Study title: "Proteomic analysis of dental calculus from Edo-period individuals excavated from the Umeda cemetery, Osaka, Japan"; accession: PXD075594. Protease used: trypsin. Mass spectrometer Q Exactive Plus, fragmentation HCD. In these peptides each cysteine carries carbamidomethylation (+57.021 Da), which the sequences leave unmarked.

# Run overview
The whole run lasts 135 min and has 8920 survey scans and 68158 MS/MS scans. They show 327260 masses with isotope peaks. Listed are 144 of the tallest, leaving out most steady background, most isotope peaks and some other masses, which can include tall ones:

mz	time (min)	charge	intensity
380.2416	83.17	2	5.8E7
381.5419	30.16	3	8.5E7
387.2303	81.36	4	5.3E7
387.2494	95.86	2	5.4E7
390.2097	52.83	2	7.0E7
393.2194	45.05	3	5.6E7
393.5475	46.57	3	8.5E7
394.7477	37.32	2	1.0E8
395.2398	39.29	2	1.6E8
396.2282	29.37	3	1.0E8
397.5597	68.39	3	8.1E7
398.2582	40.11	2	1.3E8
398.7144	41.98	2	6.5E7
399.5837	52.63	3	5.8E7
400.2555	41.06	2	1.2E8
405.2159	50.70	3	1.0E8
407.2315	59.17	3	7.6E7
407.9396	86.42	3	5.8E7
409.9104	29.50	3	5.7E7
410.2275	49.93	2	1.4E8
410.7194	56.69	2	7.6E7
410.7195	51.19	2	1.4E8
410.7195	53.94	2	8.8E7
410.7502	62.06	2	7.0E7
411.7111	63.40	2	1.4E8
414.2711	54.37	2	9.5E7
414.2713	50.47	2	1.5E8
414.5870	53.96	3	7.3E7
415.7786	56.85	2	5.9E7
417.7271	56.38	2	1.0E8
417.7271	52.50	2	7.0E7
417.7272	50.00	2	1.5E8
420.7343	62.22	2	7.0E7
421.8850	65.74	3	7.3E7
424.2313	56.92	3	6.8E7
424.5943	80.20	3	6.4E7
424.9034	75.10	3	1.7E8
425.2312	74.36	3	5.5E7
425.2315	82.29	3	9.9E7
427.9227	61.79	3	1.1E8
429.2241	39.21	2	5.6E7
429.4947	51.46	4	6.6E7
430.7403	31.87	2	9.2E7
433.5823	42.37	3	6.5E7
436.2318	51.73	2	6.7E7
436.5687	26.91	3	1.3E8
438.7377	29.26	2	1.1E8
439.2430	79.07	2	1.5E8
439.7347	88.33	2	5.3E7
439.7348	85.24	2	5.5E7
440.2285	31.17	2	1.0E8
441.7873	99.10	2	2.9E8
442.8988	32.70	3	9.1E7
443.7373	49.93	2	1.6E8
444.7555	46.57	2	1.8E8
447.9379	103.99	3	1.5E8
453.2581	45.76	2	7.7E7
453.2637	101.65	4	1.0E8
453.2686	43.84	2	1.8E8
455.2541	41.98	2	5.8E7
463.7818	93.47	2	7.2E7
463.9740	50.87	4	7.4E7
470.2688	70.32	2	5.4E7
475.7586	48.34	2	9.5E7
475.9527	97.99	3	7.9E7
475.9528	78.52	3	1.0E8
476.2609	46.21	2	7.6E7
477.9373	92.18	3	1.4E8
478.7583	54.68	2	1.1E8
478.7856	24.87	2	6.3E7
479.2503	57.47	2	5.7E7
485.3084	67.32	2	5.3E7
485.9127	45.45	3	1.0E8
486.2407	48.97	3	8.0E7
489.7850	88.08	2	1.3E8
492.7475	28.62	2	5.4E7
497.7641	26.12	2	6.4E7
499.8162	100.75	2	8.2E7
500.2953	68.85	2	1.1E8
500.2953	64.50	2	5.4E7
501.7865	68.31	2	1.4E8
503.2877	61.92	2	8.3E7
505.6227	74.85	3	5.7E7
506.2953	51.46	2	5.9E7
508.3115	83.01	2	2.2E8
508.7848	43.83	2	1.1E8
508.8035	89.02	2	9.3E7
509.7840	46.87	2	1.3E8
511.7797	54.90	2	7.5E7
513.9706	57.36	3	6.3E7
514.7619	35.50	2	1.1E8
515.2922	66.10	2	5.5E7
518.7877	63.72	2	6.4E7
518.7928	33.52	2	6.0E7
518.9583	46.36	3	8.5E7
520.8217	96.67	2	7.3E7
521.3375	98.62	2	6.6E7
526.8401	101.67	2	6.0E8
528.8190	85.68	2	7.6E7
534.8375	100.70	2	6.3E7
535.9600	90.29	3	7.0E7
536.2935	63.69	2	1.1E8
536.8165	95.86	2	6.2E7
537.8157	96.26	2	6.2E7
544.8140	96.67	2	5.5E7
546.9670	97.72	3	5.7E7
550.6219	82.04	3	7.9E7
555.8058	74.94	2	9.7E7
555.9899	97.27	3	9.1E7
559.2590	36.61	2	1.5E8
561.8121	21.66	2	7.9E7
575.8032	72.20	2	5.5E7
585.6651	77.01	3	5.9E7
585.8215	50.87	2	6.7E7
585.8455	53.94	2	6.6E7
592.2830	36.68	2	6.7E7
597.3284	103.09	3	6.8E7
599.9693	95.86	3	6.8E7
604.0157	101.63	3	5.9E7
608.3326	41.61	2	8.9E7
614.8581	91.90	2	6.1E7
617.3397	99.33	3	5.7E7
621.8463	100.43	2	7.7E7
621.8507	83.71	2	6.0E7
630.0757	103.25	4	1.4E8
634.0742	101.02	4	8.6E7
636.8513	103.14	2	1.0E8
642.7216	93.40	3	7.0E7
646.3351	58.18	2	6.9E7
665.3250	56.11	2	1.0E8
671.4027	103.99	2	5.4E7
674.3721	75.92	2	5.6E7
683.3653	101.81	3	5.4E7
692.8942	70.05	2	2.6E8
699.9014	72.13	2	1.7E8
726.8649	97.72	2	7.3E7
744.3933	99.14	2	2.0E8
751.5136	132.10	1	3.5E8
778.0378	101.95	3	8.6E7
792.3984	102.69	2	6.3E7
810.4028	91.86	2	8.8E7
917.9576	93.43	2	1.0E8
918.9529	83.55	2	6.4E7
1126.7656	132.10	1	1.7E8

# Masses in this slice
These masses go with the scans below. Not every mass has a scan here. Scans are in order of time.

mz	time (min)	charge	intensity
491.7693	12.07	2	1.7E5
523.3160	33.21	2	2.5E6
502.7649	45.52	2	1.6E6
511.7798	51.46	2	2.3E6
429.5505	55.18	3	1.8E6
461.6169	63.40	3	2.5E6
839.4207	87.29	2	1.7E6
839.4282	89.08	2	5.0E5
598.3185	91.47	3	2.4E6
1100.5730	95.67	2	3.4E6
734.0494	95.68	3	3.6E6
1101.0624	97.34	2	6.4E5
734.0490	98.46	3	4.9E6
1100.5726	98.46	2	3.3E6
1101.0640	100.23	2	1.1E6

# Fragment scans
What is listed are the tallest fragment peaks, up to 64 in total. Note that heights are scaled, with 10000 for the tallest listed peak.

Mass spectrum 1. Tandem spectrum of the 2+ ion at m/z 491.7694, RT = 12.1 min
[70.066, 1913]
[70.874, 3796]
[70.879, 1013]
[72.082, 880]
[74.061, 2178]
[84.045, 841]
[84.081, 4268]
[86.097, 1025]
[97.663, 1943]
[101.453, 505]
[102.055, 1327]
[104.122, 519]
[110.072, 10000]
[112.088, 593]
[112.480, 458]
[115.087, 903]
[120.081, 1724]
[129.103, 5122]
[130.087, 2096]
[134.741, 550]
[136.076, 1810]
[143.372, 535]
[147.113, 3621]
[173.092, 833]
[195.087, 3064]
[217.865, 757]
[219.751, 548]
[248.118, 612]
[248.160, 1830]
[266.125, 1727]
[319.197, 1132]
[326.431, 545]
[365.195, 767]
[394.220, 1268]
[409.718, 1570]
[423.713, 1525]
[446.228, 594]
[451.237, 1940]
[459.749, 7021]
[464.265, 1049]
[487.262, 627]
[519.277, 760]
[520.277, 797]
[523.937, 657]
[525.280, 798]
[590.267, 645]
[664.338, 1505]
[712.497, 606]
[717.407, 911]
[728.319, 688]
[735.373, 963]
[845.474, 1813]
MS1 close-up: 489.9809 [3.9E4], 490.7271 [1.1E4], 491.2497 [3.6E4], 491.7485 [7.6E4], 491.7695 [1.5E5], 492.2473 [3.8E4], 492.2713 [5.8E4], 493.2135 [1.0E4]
Matched peaks: 72.082 (immonium V) | 74.061 (immonium T) | 84.045 (immonium E-H2O) | 84.081 (immonium K-NH3) | 102.055 (immonium E) | 110.072 (immonium H) | 129.103 (y1-H2O) | 130.087 (y1-NH3) | 147.113 (y1) | 173.092 (int. AT) | 195.087 (b2) | 248.118 (b3-H2O) | 248.160 (y2) | 266.125 (b3) | 319.197 (y3) | 365.195 (b4) | 409.718 (b9-H2O^2) | 464.265 (b5) | 519.277 (y5) | 664.338 (b7) | 717.407 (y7) | 735.373 (b8) | 845.474 (y9)
Proposed peptide: HGAVVAEATK (0.99)

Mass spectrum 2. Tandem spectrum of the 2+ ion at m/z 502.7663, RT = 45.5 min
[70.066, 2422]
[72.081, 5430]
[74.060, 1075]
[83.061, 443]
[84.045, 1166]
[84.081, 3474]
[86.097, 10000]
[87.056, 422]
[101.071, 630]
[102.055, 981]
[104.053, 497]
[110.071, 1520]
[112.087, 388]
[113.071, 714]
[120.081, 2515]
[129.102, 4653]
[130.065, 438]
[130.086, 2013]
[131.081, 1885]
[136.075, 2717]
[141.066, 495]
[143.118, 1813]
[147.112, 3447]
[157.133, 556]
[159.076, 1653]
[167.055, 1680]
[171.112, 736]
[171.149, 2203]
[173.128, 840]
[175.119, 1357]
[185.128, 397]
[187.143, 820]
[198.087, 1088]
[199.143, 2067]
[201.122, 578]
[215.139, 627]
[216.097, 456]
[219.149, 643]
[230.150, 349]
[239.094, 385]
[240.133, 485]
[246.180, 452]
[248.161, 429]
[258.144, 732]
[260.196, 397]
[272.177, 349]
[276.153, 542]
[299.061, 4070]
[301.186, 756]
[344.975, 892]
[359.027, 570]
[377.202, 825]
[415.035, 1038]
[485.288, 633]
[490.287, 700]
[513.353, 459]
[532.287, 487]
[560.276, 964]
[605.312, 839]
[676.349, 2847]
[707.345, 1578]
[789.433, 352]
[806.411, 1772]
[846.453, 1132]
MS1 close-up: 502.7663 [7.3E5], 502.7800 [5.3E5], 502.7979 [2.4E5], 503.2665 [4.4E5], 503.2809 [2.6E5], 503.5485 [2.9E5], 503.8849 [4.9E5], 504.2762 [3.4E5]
Matched peaks: 74.060 (immonium T) | 84.045 (immonium E-H2O) | 84.081 (immonium K-NH3) | 86.097 (immonium L/I) | 102.055 (immonium E) | 129.102 (y1-H2O) | 130.086 (y1-NH3) | 131.081 (a2) | 141.066 (b2-H2O) | 147.112 (y1) | 159.076 (b2) | 198.087 (b3-H2O) | 216.097 (b3) | 258.144 (y2-H2O) | 276.153 (y2) | 377.202 (y3) | 490.287 (y4) | 676.349 (y6) | 789.433 (y7) | 846.453 (y8)
Proposed peptide: ASGIQ[+0.9840]GLTEK (0.98)

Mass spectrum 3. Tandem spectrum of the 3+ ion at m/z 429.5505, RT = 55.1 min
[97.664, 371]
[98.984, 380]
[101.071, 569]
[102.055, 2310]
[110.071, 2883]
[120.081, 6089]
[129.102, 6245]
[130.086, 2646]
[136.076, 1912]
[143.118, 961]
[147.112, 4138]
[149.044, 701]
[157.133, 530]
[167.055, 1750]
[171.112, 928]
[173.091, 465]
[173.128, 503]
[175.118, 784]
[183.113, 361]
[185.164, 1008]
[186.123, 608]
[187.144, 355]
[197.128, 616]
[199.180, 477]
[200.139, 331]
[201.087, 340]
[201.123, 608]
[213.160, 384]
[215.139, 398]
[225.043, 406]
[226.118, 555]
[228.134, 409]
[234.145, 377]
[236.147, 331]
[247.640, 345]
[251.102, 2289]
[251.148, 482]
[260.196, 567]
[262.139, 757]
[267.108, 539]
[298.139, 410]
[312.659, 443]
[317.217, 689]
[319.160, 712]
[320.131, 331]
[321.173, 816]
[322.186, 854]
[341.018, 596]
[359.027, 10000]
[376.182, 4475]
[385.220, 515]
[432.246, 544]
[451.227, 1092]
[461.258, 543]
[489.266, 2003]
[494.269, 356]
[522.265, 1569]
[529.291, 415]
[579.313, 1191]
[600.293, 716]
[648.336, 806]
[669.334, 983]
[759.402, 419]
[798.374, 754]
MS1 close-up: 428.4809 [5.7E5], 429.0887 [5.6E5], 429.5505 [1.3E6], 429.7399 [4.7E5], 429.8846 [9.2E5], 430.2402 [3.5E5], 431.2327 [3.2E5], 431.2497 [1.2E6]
Matched peaks: 102.055 (immonium E) | 110.071 (immonium H) | 120.081 (immonium F) | 129.102 (y1-H2O) | 130.086 (y1-NH3) | 147.112 (y1) | 157.133 (a2) | 226.118 (b4^2) | 228.134 (int. LGG) | 262.139 (y2) | 319.160 (y3) | 322.186 (b3) | 376.182 (y4) | 451.227 (b4) | 489.266 (y5) | 494.269 (a5) | 522.265 (b5) | 600.293 (y6-H2O) | 669.334 (b6) | 798.374 (b7)
Proposed peptide: ALHEAFELGGDK (0.99)

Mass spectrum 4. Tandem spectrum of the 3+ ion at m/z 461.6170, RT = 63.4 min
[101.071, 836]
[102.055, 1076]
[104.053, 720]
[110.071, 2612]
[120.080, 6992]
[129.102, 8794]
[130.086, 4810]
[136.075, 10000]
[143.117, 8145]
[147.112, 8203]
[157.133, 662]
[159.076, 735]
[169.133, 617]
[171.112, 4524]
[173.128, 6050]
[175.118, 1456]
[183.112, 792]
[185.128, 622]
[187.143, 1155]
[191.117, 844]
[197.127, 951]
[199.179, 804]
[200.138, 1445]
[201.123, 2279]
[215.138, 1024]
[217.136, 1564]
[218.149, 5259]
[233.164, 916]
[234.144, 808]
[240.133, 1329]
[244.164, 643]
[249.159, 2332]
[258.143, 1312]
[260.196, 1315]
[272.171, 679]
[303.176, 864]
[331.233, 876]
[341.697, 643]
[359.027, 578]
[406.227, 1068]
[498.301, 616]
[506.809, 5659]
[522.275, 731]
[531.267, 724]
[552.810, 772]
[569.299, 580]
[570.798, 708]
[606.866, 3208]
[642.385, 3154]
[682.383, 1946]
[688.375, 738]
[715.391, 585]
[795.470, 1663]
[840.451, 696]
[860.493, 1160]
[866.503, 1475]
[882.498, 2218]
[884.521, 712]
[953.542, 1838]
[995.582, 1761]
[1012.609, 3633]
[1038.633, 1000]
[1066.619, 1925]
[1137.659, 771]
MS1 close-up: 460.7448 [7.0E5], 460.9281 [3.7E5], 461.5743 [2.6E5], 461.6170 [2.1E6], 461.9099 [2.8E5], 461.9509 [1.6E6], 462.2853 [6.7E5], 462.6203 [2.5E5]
Matched peaks: 129.102 (y1-H2O) | 130.086 (y1-NH3) | 143.117 (a2) | 147.112 (y1) | 171.112 (b2) | 200.138 (a3) | 201.123 (y2-NH3) | 218.149 (y2) | 606.866 (y13^2) | 795.470 (b9) | 882.498 (b10) | 995.582 (b11) | 1066.619 (b12)
Proposed peptide: LGGNAILGVSLAVAK (0.98)

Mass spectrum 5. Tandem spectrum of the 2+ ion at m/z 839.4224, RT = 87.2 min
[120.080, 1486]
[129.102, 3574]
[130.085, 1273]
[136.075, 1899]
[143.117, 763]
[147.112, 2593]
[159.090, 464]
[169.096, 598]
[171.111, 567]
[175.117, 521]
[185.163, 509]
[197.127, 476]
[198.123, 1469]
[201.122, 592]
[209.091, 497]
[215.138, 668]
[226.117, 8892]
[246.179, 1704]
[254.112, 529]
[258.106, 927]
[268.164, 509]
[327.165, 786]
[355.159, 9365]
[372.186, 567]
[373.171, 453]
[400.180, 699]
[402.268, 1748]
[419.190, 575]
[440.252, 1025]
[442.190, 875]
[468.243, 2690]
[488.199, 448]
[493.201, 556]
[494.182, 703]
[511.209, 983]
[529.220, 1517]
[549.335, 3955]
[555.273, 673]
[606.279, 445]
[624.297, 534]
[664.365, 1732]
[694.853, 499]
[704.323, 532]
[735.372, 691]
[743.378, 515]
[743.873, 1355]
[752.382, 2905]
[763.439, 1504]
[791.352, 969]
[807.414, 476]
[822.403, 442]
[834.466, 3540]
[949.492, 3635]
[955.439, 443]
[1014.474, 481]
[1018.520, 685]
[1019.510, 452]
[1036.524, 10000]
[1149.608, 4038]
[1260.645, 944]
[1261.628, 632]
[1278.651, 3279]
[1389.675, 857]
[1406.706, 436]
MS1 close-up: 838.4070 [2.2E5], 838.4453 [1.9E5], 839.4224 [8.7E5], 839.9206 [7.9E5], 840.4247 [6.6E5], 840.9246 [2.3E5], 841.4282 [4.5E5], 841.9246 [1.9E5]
Matched peaks: 120.080 (immonium F) | 129.102 (y1-H2O) | 130.085 (y1-NH3) | 143.117 (int. AV-CO) | 147.112 (y1) | 171.111 (int. AV) | 198.123 (int. PQ-CO) | 201.122 (int. IS) | 226.117 (int. PQ) | 246.179 (y2) | 254.112 (b3-H2O) | 258.106 (int. QE) | 355.159 (int. PQE) | 372.186 (a4) | 373.171 (int. SDAV) | 400.180 (b4) | 402.268 (y4) | 419.190 (int. VDFG) | 442.190 (int. SPQE) | 468.243 (int. PQEI) | 511.209 (b5-H2O) | 529.220 (b5) | 549.335 (y5) | 555.273 (int. PQEIS) | 624.297 (b6-H2O) | 664.365 (y6) | 694.853 (y13-H2O^2) | 743.378 (y14-H2O^2) | 743.873 (y14-NH3^2) | 752.382 (y14^2) | 834.466 (y8) | 949.492 (y9) | 1014.474 (b10) | 1018.520 (y10-H2O) | 1036.524 (y10) | 1149.608 (y11) | 1260.645 (y12-H2O) | 1261.628 (y12-NH3) | 1278.651 (y12) | 1389.675 (y13-NH3) | 1406.706 (y13)
Proposed peptide: SSPQEISDAVDFGVVK (0.99)

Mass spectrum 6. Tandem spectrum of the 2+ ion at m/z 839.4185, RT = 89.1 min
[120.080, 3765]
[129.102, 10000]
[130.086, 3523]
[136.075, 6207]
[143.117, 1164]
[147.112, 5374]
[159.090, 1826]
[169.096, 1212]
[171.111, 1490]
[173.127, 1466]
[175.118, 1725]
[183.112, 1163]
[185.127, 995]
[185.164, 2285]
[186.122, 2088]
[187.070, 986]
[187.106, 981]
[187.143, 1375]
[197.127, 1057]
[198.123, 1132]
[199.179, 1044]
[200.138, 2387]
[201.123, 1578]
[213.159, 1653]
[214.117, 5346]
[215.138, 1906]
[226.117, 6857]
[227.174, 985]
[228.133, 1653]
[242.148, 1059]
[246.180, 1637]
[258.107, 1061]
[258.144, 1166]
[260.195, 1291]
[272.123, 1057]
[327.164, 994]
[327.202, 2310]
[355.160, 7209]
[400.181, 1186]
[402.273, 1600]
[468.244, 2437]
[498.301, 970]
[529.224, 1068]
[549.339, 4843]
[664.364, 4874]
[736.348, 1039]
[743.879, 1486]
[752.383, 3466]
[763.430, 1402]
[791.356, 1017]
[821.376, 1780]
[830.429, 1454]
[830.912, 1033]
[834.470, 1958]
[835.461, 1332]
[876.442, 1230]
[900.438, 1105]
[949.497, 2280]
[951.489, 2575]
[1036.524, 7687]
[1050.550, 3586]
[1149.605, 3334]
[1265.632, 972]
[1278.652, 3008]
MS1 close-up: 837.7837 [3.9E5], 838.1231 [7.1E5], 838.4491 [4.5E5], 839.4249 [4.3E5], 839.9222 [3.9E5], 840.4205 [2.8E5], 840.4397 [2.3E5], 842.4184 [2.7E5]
The same precursor as scan 5, but 2 min later. Recurring here: that scan's y5, y6, y8, y9, y10, y11, y12 and y14^2.
Matched peaks: 120.080 (immonium F) | 129.102 (y1-H2O) | 130.086 (y1-NH3) | 147.112 (y1) | 246.180 (y2) | 272.123 (b3) | 355.160 (int. PQE) | 400.181 (b4) | 402.273 (y4) | 468.244 (int. PQEI) | 529.224 (b5) | 549.339 (y5) | 664.364 (y6) | 743.879 (y14-NH3^2) | 752.383 (y14^2) | 763.430 (y7) | 830.912 (prec-NH3^2) | 834.470 (y8) | 949.497 (y9) | 1036.524 (y10) | 1149.605 (y11) | 1278.652 (y12)
Proposed peptide: SSPQEISDAVDFGVVK (0.99)

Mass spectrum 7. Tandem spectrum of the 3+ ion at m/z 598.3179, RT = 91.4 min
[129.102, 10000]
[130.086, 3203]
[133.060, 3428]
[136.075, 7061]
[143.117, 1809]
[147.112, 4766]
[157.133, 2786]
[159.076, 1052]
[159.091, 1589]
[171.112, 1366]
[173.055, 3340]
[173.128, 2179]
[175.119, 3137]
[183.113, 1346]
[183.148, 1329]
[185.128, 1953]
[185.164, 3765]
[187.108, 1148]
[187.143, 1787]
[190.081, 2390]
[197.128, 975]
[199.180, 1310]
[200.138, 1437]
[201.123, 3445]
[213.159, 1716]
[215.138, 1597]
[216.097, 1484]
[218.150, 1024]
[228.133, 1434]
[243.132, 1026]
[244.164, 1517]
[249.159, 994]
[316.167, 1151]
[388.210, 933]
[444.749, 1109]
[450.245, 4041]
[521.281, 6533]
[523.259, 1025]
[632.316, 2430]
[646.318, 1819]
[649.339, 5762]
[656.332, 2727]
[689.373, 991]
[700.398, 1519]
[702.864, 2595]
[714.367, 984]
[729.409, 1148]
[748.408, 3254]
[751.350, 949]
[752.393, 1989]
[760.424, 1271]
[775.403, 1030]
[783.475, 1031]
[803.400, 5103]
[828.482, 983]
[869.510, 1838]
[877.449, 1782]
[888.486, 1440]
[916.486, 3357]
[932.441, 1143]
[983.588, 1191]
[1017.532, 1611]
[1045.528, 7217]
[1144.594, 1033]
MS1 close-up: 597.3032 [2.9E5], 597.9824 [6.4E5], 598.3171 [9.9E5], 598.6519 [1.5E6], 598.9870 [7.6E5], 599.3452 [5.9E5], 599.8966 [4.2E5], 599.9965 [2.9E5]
Matched peaks: 175.119 (y1) | 185.164 (a2) | 213.159 (b2) | 450.245 (y4) | 521.281 (y5) | 632.316 (y6-NH3) | 646.318 (y12-H2O^2) | 649.339 (y6) | 656.332 (b6) | 748.408 (y7) | 775.403 (a7) | 803.400 (b7) | 877.449 (y8) | 888.486 (a8) | 916.486 (b8) | 1017.532 (a9) | 1045.528 (b9) | 1144.594 (b10)
Proposed peptide: IVDRGDFLEVQAGFAR (0.99)

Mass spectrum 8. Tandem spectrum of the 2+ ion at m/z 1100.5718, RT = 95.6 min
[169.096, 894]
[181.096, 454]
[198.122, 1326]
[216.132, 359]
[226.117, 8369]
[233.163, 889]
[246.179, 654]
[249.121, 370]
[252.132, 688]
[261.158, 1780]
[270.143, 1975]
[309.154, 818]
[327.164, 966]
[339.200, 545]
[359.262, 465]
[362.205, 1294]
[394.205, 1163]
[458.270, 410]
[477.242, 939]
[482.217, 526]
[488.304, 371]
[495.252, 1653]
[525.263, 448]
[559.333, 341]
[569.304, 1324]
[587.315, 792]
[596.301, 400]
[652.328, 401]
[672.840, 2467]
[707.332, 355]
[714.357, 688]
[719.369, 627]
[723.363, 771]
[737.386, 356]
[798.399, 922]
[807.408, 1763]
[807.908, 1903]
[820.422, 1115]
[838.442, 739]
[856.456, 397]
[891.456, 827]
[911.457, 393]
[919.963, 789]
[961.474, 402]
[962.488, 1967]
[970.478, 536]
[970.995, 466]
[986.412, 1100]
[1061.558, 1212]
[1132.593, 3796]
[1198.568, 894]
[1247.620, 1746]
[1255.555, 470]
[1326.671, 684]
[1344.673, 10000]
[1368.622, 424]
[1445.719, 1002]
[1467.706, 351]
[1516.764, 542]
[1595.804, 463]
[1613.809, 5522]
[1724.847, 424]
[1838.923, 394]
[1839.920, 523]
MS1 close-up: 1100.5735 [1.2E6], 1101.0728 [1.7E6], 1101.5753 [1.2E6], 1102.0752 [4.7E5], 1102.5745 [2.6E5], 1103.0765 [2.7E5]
Matched peaks: 169.096 (int. PA) | 198.122 (int. PQ-CO) | 226.117 (int. PQ) | 233.163 (a2) | 246.179 (y2) | 249.121 (int. FT) | 252.132 (int. PAT-H2O) | 261.158 (b2) | 270.143 (int. PAT) | 309.154 (int. TPQ-H2O) | 327.164 (int. TPQ) | 359.262 (y3) | 362.205 (b3) | 394.205 (int. PQPA) | 482.217 (int. PATPD) | 488.304 (y4) | 495.252 (int. PQPAT) | 525.263 (int. PDAVAA) | 569.304 (b5-H2O) | 587.315 (b5) | 672.840 (y13^2) | 714.357 (y14-H2O^2) | 719.369 (y6) | 723.363 (y14^2) | 737.386 (b7-H2O) | 798.399 (y16-H2O^2) | 807.408 (y16^2) | 807.908 (y16^2 13C) | 820.422 (y7) | 838.442 (b8-H2O) | 856.456 (b8) | 891.456 (y8) | 911.457 (y18-NH3^2) | 919.963 (y18^2) | 961.474 (y19-H2O^2) | 962.488 (y9) | 970.478 (y19^2) | 1061.558 (y10) | 1132.593 (y11) | 1247.620 (y12) | 1326.671 (y13-H2O) | 1344.673 (y13) | 1445.719 (y14) | 1516.764 (y15) | 1595.804 (y16-H2O) | 1613.809 (y16) | 1724.847 (y17-NH3) | 1838.923 (y18) | 1839.920 (y18 13C)
Proposed peptide: IFTPQPATPDAVAATCAEIVK (0.99)

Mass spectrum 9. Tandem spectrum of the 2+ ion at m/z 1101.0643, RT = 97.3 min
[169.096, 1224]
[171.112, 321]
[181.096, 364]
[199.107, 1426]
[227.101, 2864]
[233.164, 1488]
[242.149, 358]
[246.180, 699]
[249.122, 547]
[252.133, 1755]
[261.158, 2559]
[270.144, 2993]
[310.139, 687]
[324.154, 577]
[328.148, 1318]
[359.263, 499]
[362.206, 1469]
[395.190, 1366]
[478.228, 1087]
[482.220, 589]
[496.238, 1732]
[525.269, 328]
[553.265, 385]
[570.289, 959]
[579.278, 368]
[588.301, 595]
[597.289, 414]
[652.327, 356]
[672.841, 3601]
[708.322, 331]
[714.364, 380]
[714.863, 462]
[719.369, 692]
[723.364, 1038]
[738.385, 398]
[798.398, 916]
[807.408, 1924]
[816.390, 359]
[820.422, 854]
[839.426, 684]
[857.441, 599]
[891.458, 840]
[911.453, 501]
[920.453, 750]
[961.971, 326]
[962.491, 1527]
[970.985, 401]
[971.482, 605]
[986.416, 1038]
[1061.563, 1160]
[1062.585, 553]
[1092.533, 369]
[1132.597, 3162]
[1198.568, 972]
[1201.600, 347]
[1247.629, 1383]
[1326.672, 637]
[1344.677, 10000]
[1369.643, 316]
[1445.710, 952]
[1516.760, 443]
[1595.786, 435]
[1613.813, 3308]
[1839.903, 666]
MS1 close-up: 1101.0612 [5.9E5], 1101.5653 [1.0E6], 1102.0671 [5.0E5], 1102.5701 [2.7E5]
Relative to scan 8, this peptide measures about 0.99 Da heavier. Recurring here: that scan's y12, y13, y13^2, y14, y14^2, y15, y16 and y16^2. Moved by the same mass, divided by the ion's charge: scan 8's b5 to 588.301, b8 to 857.441, y18 to 1839.903, y18^2 to 920.453, y19^2 to 970.985.
Matched peaks: 169.096 (int. PA) | 171.112 (int. AV) | 181.096 (int. TP-H2O) | 199.107 (int. TP) | 227.101 (int. PQ[+0.9840]) | 233.164 (a2) | 242.149 (int. AVA) | 246.180 (y2) | 249.122 (int. FT) | 252.133 (int. PAT-H2O) | 261.158 (b2) | 270.144 (int. PAT) | 310.139 (int. TPQ[+0.9840]-H2O) | 324.154 (int. PQ[+0.9840]P) | 328.148 (int. TPQ[+0.9840]) | 359.263 (y3) | 362.206 (b3) | 395.190 (int. PQ[+0.9840]PA) | 482.220 (int. PATPD) | 496.238 (int. PQ[+0.9840]PAT) | 570.289 (b5-H2O) | 588.301 (b5) | 672.841 (y13^2) | 714.364 (y14-H2O^2) | 714.863 (y14-H2O^2 13C) | 719.369 (y6) | 723.364 (y14^2) | 738.385 (b7-H2O) | 798.398 (y16-H2O^2) | 807.408 (y16^2) | 820.422 (y7) | 839.426 (b8-H2O) | 857.441 (b8) | 891.458 (y8) | 911.453 (y18-H2O^2) | 920.453 (y18^2) | 961.971 (y19-H2O^2) | 962.491 (y9) | 970.985 (y19^2) | 971.482 (y19^2 13C) | 1061.563 (y10) | 1092.533 (prec-NH3^2) | 1132.597 (y11) | 1247.629 (y12) | 1326.672 (y13-H2O) | 1344.677 (y13) | 1445.710 (y14) | 1516.760 (y15) | 1595.786 (y16-H2O) | 1613.813 (y16) | 1839.903 (y18)
Proposed peptide: IFTPQ[+0.9840]PATPDAVAATCAEIVK (0.98)

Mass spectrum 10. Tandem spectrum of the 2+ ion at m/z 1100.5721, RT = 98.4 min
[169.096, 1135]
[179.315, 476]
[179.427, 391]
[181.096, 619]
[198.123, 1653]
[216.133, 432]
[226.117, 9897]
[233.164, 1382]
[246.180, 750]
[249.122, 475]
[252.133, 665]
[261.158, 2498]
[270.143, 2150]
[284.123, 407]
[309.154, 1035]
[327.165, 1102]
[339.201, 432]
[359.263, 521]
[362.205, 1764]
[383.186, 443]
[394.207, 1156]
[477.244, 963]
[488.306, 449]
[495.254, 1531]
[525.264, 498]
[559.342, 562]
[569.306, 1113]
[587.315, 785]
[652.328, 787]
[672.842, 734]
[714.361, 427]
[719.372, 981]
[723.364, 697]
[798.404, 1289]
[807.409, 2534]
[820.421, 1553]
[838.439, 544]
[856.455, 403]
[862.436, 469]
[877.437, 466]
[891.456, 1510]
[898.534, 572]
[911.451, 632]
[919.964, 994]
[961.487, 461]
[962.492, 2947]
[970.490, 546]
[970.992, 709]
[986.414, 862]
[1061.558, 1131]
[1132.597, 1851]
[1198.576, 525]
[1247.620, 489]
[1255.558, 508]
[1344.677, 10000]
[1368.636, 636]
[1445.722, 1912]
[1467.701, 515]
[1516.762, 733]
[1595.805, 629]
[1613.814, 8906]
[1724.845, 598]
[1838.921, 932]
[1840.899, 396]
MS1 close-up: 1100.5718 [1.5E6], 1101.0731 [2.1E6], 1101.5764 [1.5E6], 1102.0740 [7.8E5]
Same precursor as scan 8, but 3 min later. Shared peaks include that scan's y14, y14^2, y15, y16, y16^2, y18, y18^2 and y19^2.
Matched peaks: 169.096 (int. PA) | 198.123 (int. PQ-CO) | 226.117 (int. PQ) | 233.164 (a2) | 246.180 (y2) | 249.122 (int. FT) | 252.133 (int. PAT-H2O) | 261.158 (b2) | 270.143 (int. PAT) | 284.123 (int. PDA) | 309.154 (int. TPQ-H2O) | 327.165 (int. TPQ) | 359.263 (y3) | 362.205 (b3) | 394.207 (int. PQPA) | 488.306 (y4) | 495.254 (int. PQPAT) | 525.264 (int. PDAVAA) | 559.342 (y5) | 569.306 (b5-H2O) | 587.315 (b5) | 672.842 (y13^2) | 714.361 (y14-H2O^2) | 719.372 (y6) | 723.364 (y14^2) | 798.404 (y16-H2O^2) | 807.409 (y16^2) | 820.421 (y7) | 838.439 (b8-H2O) | 856.455 (b8) | 862.436 (y17-H2O^2) | 891.456 (y8) | 911.451 (y18-NH3^2) | 919.964 (y18^2) | 961.487 (y19-H2O^2) | 962.492 (y9) | 970.490 (y19^2) | 970.992 (y19^2 13C) | 1061.558 (y10) | 1132.597 (y11) | 1247.620 (y12) | 1344.677 (y13) | 1445.722 (y14) | 1516.762 (y15) | 1595.805 (y16-H2O) | 1613.814 (y16) | 1724.845 (y17-NH3) | 1838.921 (y18)
Proposed peptide: IFTPQPATPDAVAATCAEIVK (0.99)

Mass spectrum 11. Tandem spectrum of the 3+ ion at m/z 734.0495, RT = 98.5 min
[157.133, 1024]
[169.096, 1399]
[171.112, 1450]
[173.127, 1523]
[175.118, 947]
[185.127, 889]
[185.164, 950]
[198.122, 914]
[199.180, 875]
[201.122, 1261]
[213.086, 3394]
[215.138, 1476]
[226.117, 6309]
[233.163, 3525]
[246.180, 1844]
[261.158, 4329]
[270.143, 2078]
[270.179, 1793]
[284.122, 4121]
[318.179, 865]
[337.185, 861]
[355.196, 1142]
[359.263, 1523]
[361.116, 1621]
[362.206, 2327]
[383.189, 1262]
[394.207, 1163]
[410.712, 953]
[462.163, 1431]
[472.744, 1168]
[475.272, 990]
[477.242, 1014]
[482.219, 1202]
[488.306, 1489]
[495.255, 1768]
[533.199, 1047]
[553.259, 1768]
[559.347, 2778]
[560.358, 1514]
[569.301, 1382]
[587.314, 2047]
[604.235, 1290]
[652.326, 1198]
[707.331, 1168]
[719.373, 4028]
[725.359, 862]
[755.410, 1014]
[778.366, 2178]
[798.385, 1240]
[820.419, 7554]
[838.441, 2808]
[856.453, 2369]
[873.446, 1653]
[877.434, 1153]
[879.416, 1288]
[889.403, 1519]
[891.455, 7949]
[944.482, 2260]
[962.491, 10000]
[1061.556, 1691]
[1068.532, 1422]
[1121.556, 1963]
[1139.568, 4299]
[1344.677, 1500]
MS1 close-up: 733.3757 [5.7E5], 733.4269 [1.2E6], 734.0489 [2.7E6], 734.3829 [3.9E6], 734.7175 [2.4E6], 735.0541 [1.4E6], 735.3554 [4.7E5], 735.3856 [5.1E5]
Same neutral mass as scan 8, in a different charge state, but 3 min later. Recurring here: that scan's y3, y4, y6, y7, y8, y9, y10 and y13.
Matched peaks: 169.096 (int. PA) | 171.112 (int. AV) | 198.122 (int. PQ-CO) | 213.086 (int. PD) | 226.117 (int. PQ) | 233.163 (a2) | 246.180 (y2) | 261.158 (b2) | 270.143 (int. PAT) | 284.122 (int. PDA) | 359.263 (y3) | 361.116 (int. CAE) | 362.206 (b3) | 383.189 (int. PDAV) | 394.207 (int. PQPA) | 410.712 (y7^2) | 462.163 (int. TCAE) | 472.744 (y9-H2O^2) | 482.219 (int. PATPD) | 488.306 (y4) | 495.255 (int. PQPAT) | 553.259 (int. PATPDA) | 559.347 (y5) | 569.301 (b5-H2O) | 587.314 (b5) | 719.373 (y6) | 755.410 (b7) | 820.419 (y7) | 838.441 (b8-H2O) | 856.453 (b8) | 873.446 (y8-H2O) | 891.455 (y8) | 944.482 (y9-H2O) | 962.491 (y9) | 1061.556 (y10) | 1068.532 (b10) | 1121.556 (b11-H2O) | 1139.568 (b11) | 1344.677 (y13)
Proposed peptide: IFTPQPATPDAVAATCAEIVK (0.99)

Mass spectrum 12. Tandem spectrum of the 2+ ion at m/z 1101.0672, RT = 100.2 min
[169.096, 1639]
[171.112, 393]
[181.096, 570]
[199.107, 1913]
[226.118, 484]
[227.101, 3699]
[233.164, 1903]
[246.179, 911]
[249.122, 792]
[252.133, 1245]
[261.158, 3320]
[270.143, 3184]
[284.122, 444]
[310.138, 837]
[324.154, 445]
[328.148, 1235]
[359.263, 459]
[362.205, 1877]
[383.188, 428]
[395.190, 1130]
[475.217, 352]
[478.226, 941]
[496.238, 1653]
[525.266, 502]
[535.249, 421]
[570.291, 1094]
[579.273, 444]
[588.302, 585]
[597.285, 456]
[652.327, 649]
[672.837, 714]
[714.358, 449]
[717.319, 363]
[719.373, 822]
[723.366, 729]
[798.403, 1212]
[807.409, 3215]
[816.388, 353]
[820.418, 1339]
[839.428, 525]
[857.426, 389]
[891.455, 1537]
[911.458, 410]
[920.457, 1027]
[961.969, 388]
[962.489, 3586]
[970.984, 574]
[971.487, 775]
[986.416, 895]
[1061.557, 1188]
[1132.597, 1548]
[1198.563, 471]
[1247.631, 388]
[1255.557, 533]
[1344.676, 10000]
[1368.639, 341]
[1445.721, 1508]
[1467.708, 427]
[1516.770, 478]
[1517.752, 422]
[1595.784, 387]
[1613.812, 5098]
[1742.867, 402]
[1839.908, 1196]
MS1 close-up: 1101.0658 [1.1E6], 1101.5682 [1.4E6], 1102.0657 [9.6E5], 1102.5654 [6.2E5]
Same precursor as scan 9, but 3 min later. Recurring here: that scan's y14, y14^2, y15, y16, y16^2, y18, y18^2 and y19^2.
Matched peaks: 169.096 (int. PA) | 171.112 (int. AV) | 181.096 (int. TP-H2O) | 199.107 (int. TP) | 227.101 (int. PQ[+0.9840]) | 233.164 (a2) | 246.179 (y2) | 249.122 (int. FT) | 252.133 (int. PAT-H2O) | 261.158 (b2) | 270.143 (int. PAT) | 284.122 (int. PDA) | 310.138 (int. TPQ[+0.9840]-H2O) | 324.154 (int. PQ[+0.9840]P) | 328.148 (int. TPQ[+0.9840]) | 359.263 (y3) | 362.205 (b3) | 383.188 (int. PDAV) | 395.190 (int. PQ[+0.9840]PA) | 475.217 (int. FTPQ[+0.9840]) | 496.238 (int. PQ[+0.9840]PAT) | 525.266 (int. PDAVAA) | 570.291 (b5-H2O) | 588.302 (b5) | 672.837 (y13^2) | 714.358 (y14-H2O^2) | 719.373 (y6) | 723.366 (y14^2) | 798.403 (y16-H2O^2) | 807.409 (y16^2) | 820.418 (y7) | 839.428 (b8-H2O) | 891.455 (y8) | 911.458 (y18-H2O^2) | 920.457 (y18^2) | 961.969 (y19-H2O^2) | 962.489 (y9) | 970.984 (y19^2) | 971.487 (y19^2 13C) | 1061.557 (y10) | 1132.597 (y11) | 1247.631 (y12) | 1344.676 (y13) | 1445.721 (y14) | 1516.770 (y15) | 1613.812 (y16) | 1742.867 (y17) | 1839.908 (y18)
Proposed peptide: IFTPQ[+0.9840]PATPDAVAATCAEIVK (0.99)

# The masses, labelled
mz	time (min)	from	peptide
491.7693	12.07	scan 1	HGAVVAEATK
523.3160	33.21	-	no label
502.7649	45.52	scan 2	ASGIQ[+0.9840]GLTEK
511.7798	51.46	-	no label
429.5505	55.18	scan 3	ALHEAFELGGDK
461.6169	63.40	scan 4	LGGNAILGVSLAVAK
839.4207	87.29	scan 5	SSPQEISDAVDFGVVK
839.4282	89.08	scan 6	SSPQEISDAVDFGVVK
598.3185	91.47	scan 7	IVDRGDFLEVQAGFAR
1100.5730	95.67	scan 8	IFTPQPATPDAVAATCAEIVK
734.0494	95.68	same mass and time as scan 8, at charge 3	IFTPQPATPDAVAATCAEIVK
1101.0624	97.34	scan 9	IFTPQ[+0.9840]PATPDAVAATCAEIVK
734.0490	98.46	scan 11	IFTPQPATPDAVAATCAEIVK
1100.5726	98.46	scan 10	IFTPQPATPDAVAATCAEIVK
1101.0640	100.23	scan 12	IFTPQ[+0.9840]PATPDAVAATCAEIVK